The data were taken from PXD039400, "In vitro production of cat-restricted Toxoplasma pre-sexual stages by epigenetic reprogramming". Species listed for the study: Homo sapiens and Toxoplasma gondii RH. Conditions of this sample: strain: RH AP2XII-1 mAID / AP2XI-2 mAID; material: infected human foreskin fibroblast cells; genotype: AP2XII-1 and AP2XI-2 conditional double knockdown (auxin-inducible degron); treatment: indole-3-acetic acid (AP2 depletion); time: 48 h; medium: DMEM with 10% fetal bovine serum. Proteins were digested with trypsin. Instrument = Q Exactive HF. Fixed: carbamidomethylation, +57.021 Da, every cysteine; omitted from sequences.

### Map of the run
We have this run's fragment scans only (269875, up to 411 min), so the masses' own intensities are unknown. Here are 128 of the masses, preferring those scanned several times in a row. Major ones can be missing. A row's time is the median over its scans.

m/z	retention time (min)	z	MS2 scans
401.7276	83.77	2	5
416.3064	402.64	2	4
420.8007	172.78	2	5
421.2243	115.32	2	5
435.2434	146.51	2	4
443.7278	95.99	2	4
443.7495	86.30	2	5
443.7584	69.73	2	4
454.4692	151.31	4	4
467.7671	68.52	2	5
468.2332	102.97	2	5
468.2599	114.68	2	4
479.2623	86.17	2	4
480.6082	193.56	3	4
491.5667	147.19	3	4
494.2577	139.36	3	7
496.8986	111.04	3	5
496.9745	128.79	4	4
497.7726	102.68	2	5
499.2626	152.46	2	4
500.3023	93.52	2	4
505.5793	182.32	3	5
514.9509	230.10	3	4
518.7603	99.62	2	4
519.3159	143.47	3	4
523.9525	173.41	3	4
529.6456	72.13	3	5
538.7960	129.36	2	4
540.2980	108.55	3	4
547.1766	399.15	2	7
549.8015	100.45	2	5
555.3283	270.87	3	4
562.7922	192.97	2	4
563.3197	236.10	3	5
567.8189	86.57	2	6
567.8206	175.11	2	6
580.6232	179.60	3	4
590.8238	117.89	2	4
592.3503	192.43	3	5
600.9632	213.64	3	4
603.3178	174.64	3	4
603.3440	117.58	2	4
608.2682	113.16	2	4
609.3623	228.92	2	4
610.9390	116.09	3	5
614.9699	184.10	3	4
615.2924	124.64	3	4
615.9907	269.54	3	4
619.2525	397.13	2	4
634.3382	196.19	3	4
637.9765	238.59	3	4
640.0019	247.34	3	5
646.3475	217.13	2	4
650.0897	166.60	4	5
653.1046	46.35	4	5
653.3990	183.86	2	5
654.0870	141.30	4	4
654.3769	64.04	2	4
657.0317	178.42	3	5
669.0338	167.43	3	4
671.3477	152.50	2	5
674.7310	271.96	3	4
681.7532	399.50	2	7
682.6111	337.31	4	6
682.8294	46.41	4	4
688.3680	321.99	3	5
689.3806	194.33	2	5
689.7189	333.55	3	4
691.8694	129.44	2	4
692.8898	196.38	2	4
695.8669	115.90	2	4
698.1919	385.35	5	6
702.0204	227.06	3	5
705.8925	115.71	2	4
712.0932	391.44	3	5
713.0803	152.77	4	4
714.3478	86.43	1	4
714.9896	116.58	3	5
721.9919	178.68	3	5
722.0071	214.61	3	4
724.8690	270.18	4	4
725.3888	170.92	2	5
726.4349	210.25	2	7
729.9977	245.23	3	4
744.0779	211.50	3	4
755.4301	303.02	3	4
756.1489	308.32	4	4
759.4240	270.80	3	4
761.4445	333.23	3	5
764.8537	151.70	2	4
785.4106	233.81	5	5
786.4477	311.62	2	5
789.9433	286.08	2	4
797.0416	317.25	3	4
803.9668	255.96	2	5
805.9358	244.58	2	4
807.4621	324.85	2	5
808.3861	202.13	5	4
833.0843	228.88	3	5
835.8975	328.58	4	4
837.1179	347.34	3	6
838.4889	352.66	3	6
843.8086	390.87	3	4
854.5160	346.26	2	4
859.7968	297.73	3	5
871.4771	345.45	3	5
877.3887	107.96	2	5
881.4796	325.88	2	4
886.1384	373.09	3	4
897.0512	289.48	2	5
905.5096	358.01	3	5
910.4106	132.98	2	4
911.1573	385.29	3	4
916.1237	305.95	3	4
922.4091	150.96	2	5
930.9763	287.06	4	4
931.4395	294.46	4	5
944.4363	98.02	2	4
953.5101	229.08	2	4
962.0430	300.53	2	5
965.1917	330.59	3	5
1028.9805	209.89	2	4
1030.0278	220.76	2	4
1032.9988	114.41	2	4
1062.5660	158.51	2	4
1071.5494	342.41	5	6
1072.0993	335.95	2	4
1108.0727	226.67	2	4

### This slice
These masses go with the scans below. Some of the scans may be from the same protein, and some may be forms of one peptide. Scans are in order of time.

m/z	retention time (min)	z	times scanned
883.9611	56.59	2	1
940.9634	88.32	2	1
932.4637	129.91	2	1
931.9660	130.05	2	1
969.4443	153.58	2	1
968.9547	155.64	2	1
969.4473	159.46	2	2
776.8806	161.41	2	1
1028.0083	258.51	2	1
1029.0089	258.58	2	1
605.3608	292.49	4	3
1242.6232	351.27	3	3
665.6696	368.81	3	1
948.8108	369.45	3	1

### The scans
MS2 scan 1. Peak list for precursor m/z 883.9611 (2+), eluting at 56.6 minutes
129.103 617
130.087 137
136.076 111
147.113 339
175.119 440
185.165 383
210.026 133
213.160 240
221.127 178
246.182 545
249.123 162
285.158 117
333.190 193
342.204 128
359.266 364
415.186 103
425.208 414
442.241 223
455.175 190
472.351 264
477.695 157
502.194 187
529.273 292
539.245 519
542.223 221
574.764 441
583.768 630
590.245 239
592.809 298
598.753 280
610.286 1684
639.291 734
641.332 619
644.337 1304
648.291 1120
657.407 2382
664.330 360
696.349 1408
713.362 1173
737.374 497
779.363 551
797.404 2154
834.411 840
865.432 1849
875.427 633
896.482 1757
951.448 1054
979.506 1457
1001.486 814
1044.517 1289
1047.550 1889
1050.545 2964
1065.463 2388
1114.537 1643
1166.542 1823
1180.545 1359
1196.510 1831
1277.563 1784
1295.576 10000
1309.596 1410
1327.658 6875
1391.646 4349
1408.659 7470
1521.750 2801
Peak labels: 129.103 -> y1-H2O, 130.087 -> y1-NH3, 147.113 -> y1, 185.165 -> a2, 213.160 -> b2, 246.182 -> y2, 342.204 -> b3, 359.266 -> y3, 472.351 -> y4, 574.764 -> b11-H2O++, 583.768 -> b11++, 592.809 -> y10++, 639.291 -> b12-H2O++, 641.332 -> y11++, 648.291 -> b12++, 713.362 -> y13++, 951.448 -> b9, 1047.550 -> y9, 1166.542 -> b11, 1277.563 -> b12-H2O, 1295.576 -> b12, 1408.659 -> b13, 1521.750 -> b14
Suggested sequence: VIESGPHCANTEIIVK - 99%

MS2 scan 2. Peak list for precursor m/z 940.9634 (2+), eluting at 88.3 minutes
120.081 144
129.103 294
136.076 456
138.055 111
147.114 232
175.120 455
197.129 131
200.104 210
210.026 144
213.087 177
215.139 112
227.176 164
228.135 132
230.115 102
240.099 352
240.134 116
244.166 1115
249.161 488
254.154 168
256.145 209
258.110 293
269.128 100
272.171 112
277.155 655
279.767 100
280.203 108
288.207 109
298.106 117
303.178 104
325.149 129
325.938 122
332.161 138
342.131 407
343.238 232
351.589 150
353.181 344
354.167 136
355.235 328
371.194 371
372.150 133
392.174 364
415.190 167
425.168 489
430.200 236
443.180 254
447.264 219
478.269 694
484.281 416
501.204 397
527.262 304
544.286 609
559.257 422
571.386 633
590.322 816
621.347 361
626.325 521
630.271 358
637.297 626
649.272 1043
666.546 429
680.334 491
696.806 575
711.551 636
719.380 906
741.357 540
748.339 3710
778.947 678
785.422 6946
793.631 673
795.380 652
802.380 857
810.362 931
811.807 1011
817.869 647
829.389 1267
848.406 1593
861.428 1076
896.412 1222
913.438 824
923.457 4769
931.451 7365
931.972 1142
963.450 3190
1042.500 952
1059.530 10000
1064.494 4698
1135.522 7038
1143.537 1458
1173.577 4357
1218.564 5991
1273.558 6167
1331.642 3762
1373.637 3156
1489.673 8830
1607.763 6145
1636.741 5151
Peak labels: 175.120 -> y1, 227.176 -> b2, 303.178 -> y2, 353.181 -> LQE-H2O internal, 355.235 -> b3, 371.194 -> LQE internal, 484.281 -> b4, 559.257 -> y10-H2O++, 590.322 -> y5, 719.380 -> y6, 817.869 -> y14-H2O++, 848.406 -> y7, 931.451 -> p-NH3++, 963.450 -> y8, 1064.494 -> y9, 1135.522 -> y10, 1143.537 -> b10-NH3, 1218.564 -> y11-CH4SO, 1331.642 -> y12-CH4SO
Suggested sequence: LLQELM[Oxidation]ATDEESSLQR isolated at M+2 - 95%

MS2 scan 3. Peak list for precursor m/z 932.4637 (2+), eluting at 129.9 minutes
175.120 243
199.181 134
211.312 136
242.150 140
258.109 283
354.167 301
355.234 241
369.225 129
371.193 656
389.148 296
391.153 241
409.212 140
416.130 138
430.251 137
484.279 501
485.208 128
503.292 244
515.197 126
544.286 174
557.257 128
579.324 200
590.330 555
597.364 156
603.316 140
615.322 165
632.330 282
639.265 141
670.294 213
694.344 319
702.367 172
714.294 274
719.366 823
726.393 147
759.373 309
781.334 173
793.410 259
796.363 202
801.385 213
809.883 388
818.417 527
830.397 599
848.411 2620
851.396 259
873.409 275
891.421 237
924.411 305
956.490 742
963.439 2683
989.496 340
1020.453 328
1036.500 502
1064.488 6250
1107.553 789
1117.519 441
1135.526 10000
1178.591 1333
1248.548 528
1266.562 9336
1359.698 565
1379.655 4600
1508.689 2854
Peak labels: 175.120 -> y1, 199.181 -> a2, 242.150 -> LQ internal, 258.109 -> QE internal, 355.234 -> b3, 371.193 -> LQE internal, 484.279 -> b4, 503.292 -> y4, 590.330 -> y5, 597.364 -> b5, 719.366 -> y6, 809.883 -> y14-H2O++, 830.397 -> y7-H2O, 848.411 -> y7, 963.439 -> y8, 1064.488 -> y9, 1117.519 -> y10-H2O, 1135.526 -> y10, 1248.548 -> y11-H2O, 1266.562 -> y11, 1379.655 -> y12, 1508.689 -> y13
Suggested sequence: LLQELMATDEESSLQR isolated at M+1 - 99%

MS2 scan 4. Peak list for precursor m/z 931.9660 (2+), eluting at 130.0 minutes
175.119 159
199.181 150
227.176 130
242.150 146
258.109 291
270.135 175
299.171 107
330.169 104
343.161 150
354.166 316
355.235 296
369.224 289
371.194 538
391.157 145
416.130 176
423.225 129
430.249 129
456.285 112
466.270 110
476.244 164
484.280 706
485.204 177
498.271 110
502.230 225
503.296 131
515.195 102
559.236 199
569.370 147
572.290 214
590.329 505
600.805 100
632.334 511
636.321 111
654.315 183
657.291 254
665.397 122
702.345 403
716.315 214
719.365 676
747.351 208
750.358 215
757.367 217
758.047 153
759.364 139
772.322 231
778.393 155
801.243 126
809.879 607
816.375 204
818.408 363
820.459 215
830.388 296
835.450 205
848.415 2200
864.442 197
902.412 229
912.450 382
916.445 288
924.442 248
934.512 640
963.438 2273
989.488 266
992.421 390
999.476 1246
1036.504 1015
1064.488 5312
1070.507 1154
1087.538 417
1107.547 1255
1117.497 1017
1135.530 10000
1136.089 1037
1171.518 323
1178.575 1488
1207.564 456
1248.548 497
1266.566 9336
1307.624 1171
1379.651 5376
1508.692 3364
Peak labels: 175.119 -> y1, 199.181 -> a2, 227.176 -> b2, 242.150 -> LQ internal, 258.109 -> QE internal, 355.235 -> b3, 371.194 -> LQE internal, 456.285 -> a4, 466.270 -> b4-H2O, 484.280 -> b4, 503.296 -> y4, 590.329 -> y5, 702.345 -> y6-NH3, 719.365 -> y6, 809.879 -> y14-H2O++, 848.415 -> y7, 963.438 -> y8, 1064.488 -> y9, 1135.530 -> y10, 1248.548 -> y11-H2O, 1266.566 -> y11, 1379.651 -> y12, 1508.692 -> y13
Suggested sequence: LLQELMATDEESSLQR - 99%

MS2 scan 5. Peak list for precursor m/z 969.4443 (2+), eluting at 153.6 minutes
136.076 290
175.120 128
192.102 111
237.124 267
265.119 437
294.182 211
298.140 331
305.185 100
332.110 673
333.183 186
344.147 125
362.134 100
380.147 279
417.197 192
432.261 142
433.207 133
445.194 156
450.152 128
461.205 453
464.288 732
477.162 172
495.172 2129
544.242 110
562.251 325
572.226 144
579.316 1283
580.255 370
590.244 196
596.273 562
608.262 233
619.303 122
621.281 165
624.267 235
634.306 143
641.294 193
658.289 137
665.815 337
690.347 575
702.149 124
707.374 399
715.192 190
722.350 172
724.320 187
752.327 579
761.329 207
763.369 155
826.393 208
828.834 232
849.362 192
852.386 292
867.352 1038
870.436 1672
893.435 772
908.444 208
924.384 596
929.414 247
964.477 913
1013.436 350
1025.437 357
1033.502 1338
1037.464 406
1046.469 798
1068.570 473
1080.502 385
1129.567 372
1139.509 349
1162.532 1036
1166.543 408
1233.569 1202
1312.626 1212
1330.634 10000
Peak labels: 136.076 -> imm(Y), 237.124 -> a2, 265.119 -> b2, 294.182 -> y2, 298.140 -> PAE internal, 332.110 -> TDD internal, 344.147 -> DDI internal, 362.134 -> b3-H2O, 380.147 -> b3, 433.207 -> N[Deamidated]GIF internal, 445.194 -> TDDI internal, 461.205 -> PAEY internal, 464.288 -> y4, 477.162 -> b4-H2O, 495.172 -> b4, 579.316 -> y5, 590.244 -> b5-H2O, 608.262 -> b5, 624.267 -> PAEYY internal, 665.815 -> y11++, 690.347 -> y6-NH3, 707.374 -> y6, 752.327 -> PAEYYQ internal, 870.436 -> y7, 1033.502 -> y8, 1162.532 -> y9, 1233.569 -> y10, 1312.626 -> y11-H2O, 1330.634 -> y11
Suggested sequence: YTDDIPAEYYQN[Deamidated]GIFK - 99%

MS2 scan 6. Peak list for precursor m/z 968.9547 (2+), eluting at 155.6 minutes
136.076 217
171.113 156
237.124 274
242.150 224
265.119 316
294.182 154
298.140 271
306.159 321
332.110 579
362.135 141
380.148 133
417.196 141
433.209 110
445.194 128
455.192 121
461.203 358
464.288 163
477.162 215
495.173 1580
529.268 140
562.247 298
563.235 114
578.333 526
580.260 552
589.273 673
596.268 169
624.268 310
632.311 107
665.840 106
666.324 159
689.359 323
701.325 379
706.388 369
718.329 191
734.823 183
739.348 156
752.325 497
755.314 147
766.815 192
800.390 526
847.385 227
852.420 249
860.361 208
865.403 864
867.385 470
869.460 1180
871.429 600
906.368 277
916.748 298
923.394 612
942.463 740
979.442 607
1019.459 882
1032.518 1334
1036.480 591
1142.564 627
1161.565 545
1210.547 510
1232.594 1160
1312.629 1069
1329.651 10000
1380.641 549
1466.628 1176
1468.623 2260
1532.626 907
Against scan 5, the neutral mass is about 0.98 Da lighter. The peaks in common include scan 5's b2, b3, b4, y2 and y4. Moved by the same mass: scan 5's y5 to 578.333, y6 to 706.388, y7 to 869.460, y8 to 1032.518, y9 to 1161.565.
Peak labels: 136.076 -> imm(Y), 171.113 -> GI internal, 237.124 -> a2, 265.119 -> b2, 294.182 -> y2, 298.140 -> PAE internal, 332.110 -> TDD internal, 362.135 -> b3-H2O, 380.148 -> b3, 445.194 -> TDDI internal, 455.192 -> YYQ internal, 461.203 -> PAEY internal, 464.288 -> y4, 477.162 -> b4-H2O, 495.173 -> b4, 578.333 -> y5, 624.268 -> PAEYY internal, 689.359 -> y6-NH3, 706.388 -> y6, 752.325 -> PAEYYQ internal, 852.420 -> y7-NH3, 869.460 -> y7, 1032.518 -> y8, 1161.565 -> y9, 1232.594 -> y10, 1312.629 -> y11-NH3, 1329.651 -> y11
Suggested sequence: YTDDIPAEYYQNGIFK - 99%

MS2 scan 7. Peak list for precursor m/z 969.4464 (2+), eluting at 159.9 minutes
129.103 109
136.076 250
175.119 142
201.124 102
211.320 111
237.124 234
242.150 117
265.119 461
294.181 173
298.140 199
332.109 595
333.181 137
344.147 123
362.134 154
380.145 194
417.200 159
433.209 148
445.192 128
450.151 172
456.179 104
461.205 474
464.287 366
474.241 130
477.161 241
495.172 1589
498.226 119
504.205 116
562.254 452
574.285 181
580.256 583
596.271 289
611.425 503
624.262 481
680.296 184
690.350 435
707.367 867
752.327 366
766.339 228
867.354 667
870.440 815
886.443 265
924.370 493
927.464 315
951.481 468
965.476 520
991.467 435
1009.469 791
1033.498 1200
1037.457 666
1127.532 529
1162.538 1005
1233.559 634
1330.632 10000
Same precursor as scan 5, but 6 min later. Shared peaks include that scan's b4, y2, y4, y6, y7, y8, y9 and y11.
Peak labels: 129.103 -> y1-H2O, 136.076 -> imm(Y), 237.124 -> a2, 265.119 -> b2, 294.181 -> y2, 298.140 -> PAE internal, 332.109 -> TDD internal, 344.147 -> DDI internal, 362.134 -> b3-H2O, 380.145 -> b3, 433.209 -> N[Deamidated]GIF internal, 445.192 -> TDDI internal, 456.179 -> EYY internal, 461.205 -> PAEY internal, 464.287 -> y4, 477.161 -> b4-H2O, 495.172 -> b4, 624.262 -> PAEYY internal, 690.350 -> y6-NH3, 707.367 -> y6, 752.327 -> PAEYYQ internal, 870.440 -> y7, 1033.498 -> y8, 1162.538 -> y9, 1330.632 -> y11
Suggested sequence: YTDDIPAEYYQN[Deamidated]GIFK - 99%

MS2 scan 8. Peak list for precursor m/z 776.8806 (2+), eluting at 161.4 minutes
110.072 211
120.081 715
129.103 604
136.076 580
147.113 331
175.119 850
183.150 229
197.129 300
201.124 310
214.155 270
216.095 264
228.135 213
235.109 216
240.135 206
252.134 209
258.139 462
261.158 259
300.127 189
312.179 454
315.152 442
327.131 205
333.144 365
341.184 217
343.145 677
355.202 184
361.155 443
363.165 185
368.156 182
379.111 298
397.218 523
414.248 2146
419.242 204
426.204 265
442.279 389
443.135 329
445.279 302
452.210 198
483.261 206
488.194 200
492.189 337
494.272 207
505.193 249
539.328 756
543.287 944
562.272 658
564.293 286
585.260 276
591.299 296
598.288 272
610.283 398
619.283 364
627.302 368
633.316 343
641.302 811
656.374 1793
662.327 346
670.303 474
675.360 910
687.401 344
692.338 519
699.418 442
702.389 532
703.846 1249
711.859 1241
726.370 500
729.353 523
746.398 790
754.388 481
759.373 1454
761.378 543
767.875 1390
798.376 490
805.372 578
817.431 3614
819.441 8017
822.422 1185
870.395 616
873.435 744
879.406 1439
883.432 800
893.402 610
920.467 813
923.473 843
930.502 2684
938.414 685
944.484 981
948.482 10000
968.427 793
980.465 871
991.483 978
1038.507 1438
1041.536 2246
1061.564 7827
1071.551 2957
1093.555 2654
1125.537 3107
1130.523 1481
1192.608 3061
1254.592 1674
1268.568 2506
Peak labels: 136.076 -> imm(Y), 175.119 -> y1, 201.124 -> b2, 240.135 -> PAA internal, 343.145 -> b3-H2O, 361.155 -> b3, 379.111 -> SCM internal, 397.218 -> y4-NH3, 414.248 -> y4, 543.287 -> y5, 656.374 -> y6, 767.875 -> p-H2O++, 819.441 -> y7, 948.482 -> y8, 1061.564 -> y9, 1192.608 -> y10
Suggested sequence: LSCMLEYIEPAAR - 99%

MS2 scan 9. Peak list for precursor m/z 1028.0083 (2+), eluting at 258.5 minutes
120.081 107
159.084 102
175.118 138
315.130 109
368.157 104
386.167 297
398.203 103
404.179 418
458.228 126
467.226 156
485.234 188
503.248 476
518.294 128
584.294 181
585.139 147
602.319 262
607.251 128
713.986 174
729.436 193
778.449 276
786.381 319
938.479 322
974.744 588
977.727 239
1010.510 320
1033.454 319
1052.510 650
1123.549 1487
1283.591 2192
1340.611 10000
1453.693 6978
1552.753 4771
Peak labels: 120.081 -> imm(F), 175.118 -> y1, 315.130 -> b4-H2O, 386.167 -> b5-H2O, 404.179 -> b5, 485.234 -> b6-H2O, 503.248 -> b6, 518.294 -> y4, 602.319 -> b7, 778.449 -> y6, 938.479 -> y7, 1052.510 -> y8, 1123.549 -> y9, 1283.591 -> y10, 1340.611 -> y11, 1453.693 -> y12, 1552.753 -> y13
Suggested sequence: SSSAAVVLGCANCFLELTR - 99%

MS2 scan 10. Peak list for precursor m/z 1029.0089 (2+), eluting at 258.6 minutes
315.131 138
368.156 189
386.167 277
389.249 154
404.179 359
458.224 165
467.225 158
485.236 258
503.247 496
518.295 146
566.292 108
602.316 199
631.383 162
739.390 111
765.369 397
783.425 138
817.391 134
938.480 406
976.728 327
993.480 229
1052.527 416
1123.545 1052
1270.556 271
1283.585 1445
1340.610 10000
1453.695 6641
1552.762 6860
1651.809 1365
Peak labels: 315.131 -> b4-H2O, 386.167 -> b5-H2O, 389.249 -> y3, 404.179 -> b5, 485.236 -> b6-H2O, 503.247 -> b6, 518.295 -> y4, 602.316 -> b7, 631.383 -> y5, 938.480 -> y7, 1052.527 -> y8, 1123.545 -> y9, 1283.585 -> y10, 1340.610 -> y11, 1453.695 -> y12, 1552.762 -> y13
Suggested sequence: SSSAAVVLGCANCFLELTR isolated at M+2 - 99%

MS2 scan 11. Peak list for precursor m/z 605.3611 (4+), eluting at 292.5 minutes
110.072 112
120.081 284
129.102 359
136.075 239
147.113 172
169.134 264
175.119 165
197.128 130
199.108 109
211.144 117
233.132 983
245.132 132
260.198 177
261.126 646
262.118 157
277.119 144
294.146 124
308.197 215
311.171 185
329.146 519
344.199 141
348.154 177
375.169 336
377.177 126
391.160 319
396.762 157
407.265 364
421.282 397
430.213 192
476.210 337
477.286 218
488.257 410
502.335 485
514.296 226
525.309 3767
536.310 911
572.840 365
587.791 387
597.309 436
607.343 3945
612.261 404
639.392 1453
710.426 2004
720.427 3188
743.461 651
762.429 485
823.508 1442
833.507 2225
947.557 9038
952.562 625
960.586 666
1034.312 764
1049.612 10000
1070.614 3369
Peak labels: 110.072 -> imm(H), 136.075 -> imm(Y), 175.119 -> y1, 308.197 -> PPL internal, 421.282 -> PPLL internal, 502.335 -> y4, 525.309 -> y9++, 639.392 -> y5, 710.426 -> y6, 823.508 -> y7, 952.562 -> y8, 1049.612 -> y9
Suggested sequence: LKPPLLTLATTGYPEIAHTILR - 90%

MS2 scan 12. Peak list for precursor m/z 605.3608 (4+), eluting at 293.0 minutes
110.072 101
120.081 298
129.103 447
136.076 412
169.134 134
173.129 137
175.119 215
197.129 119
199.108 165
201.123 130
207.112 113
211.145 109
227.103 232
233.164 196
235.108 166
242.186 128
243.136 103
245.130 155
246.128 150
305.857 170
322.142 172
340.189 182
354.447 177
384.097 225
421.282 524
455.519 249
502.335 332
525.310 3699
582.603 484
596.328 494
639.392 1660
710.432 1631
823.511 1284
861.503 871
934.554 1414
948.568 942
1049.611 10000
Same precursor as scan 11. Recurring here: scan 11's y1, y4, y5, y6, y7, y9 and y9++.
Peak labels: 110.072 -> imm(H), 136.076 -> imm(Y), 175.119 -> y1, 199.108 -> PE-CO internal, 211.145 -> PL internal, 227.103 -> PE internal, 242.186 -> b2, 243.136 -> EI internal, 322.142 -> TGY internal, 340.189 -> PEI internal, 421.282 -> PPLL internal, 502.335 -> y4, 525.310 -> y9++, 639.392 -> y5, 710.432 -> y6, 823.511 -> y7, 934.554 -> y8-H2O, 1049.611 -> y9
Suggested sequence: LKPPLLTLATTGYPEIAHTILR - 90%

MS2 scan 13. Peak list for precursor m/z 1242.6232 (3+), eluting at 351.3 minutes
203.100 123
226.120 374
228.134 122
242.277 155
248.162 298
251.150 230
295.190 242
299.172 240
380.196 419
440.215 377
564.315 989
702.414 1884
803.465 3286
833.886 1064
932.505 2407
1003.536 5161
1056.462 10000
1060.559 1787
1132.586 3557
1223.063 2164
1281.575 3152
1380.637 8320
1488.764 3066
Peak labels: 226.120 -> b4++, 228.134 -> QV internal, 248.162 -> y2, 251.150 -> b2, 299.172 -> INA internal, 380.196 -> b3, 440.215 -> DPQV internal, 564.315 -> b5, 702.414 -> y7, 803.465 -> y8, 932.505 -> y9, 1003.536 -> y10, 1056.462 -> b9, 1132.586 -> y11, 1281.575 -> b11, 1380.637 -> b12, 1488.764 -> y14
Suggested sequence: LHEALFDDDPQVTINAICALNELEAETGGLQVTK isolated at M+1 - 85%

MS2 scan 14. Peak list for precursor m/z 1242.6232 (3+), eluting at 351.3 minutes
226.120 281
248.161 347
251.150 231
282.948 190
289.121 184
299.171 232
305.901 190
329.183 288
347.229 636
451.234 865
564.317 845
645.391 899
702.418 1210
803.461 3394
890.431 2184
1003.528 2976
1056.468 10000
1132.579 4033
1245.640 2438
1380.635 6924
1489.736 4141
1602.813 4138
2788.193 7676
Peak labels: 226.120 -> b4++, 248.161 -> y2, 251.150 -> b2, 299.171 -> INA internal, 329.183 -> QVT internal, 347.229 -> y3, 451.234 -> b4, 564.317 -> b5, 645.391 -> y6, 702.418 -> y7, 803.461 -> y8, 890.431 -> b16++, 1003.528 -> y10, 1056.468 -> b9, 1132.579 -> y11, 1380.635 -> b12, 1489.736 -> y14, 1602.813 -> y15
Suggested sequence: LHEALFDDDPQVTINAICALN[Deamidated]ELEAETGGLQVTK - 60% or LHEALFDDDPQVTINAICALNELEAETGGLQVTK isolated at M+1 - 30%
A deamidated peptide is hard to tell from a heavier isotope of the unmodified one.

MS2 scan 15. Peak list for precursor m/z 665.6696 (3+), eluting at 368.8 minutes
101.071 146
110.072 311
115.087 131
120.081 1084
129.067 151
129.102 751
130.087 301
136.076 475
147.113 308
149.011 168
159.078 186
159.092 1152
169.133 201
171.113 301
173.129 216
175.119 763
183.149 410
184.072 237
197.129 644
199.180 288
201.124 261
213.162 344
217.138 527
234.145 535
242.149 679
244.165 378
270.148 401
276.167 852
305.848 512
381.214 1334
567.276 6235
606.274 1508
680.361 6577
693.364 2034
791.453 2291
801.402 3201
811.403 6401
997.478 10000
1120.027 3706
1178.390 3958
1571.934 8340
Peak labels: 120.081 -> imm(F), 129.102 -> y1-H2O, 130.087 -> y1-NH3, 147.113 -> y1, 159.092 -> imm(W), 171.113 -> VA internal, 173.129 -> a2, 201.124 -> b2, 234.145 -> y2, 242.149 -> VAA internal, 381.214 -> y3, 567.276 -> y5, 680.361 -> y6, 811.403 -> y7, 997.478 -> y8
Suggested sequence: LSDGEGVAAVVWMLGEFSK - 90%

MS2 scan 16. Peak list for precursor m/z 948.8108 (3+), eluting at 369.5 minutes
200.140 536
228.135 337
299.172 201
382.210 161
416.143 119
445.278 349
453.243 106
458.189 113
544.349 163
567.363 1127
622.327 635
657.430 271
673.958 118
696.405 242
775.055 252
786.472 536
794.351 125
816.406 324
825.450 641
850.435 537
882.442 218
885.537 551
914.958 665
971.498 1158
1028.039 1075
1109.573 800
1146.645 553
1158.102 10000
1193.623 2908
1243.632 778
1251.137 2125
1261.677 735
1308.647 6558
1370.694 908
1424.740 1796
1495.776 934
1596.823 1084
Peak labels: 200.140 -> a2, 228.135 -> b2, 458.189 -> b4, 567.363 -> y5, 622.327 -> y10++, 696.405 -> y6, 825.450 -> y7, 850.435 -> y14++, 914.958 -> y15++, 971.498 -> y16++, 1028.039 -> y17++, 1109.573 -> y18++, 1158.102 -> y19++, 1193.623 -> y20++, 1243.632 -> y10, 1251.137 -> y21++, 1308.647 -> y22++
Suggested sequence: NIDDAPYILEEIVDRFDEEPPVVR isolated at M+1 - 99%

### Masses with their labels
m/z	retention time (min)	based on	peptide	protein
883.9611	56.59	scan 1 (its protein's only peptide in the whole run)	VIESGPHCANTEIIVK	CXCL8 (rests on one peptide)
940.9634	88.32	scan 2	LLQELM[Oxidation]ATDEESSLQR isolated at M+2	Beta-adaptin-like protein, putative (A0A0F7V6L4)
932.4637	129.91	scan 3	LLQELMATDEESSLQR isolated at M+1	Beta-adaptin-like protein, putative (A0A0F7V6L4)
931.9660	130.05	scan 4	LLQELMATDEESSLQR	Beta-adaptin-like protein, putative (A0A0F7V6L4)
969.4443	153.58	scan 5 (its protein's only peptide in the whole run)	YTDDIPAEYYQN[Deamidated]GIFK	Uncharacterized protein (B6KAX8) (rests on one peptide)
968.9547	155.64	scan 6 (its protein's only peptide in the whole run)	YTDDIPAEYYQNGIFK	Uncharacterized protein (B6KAX8) (rests on one peptide)
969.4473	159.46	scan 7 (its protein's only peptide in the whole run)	YTDDIPAEYYQN[Deamidated]GIFK	Uncharacterized protein (B6KAX8) (rests on one peptide)
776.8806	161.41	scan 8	LSCMLEYIEPAAR	Beta-adaptin-like protein, putative (A0A0F7V6L4)
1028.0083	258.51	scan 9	SSSAAVVLGCANCFLELTR	Beta-adaptin-like protein, putative (A0A0F7V6L4)
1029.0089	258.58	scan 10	SSSAAVVLGCANCFLELTR isolated at M+2	Beta-adaptin-like protein, putative (A0A0F7V6L4)
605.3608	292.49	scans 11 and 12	LKPPLLTLATTGYPEIAHTILR	Beta-adaptin-like protein, putative (A0A0F7V6L4)
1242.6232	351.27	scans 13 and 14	LHEALFDDDPQVTINAICALNELEAETGGLQVTK isolated at M+1	Beta-adaptin-like protein, putative (A0A0F7V6L4)
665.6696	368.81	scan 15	LSDGEGVAAVVWMLGEFSK	Beta-adaptin-like protein, putative (A0A0F7V6L4)
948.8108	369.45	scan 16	NIDDAPYILEEIVDRFDEEPPVVR isolated at M+1	Beta-adaptin-like protein, putative (A0A0F7V6L4)

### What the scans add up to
- Scans 2, 3, 4, 8, 9, 10, 11, 12, 13, 14, 15 and 16: 7 peptides of Beta-adaptin-like protein, putative (BN1205_080390, A0A0F7V6L4, Toxoplasma gondii). These scans cover residues 142-154, 178-193, 201-234, 283-301, 314-335 and 475-517 of its 918 residues.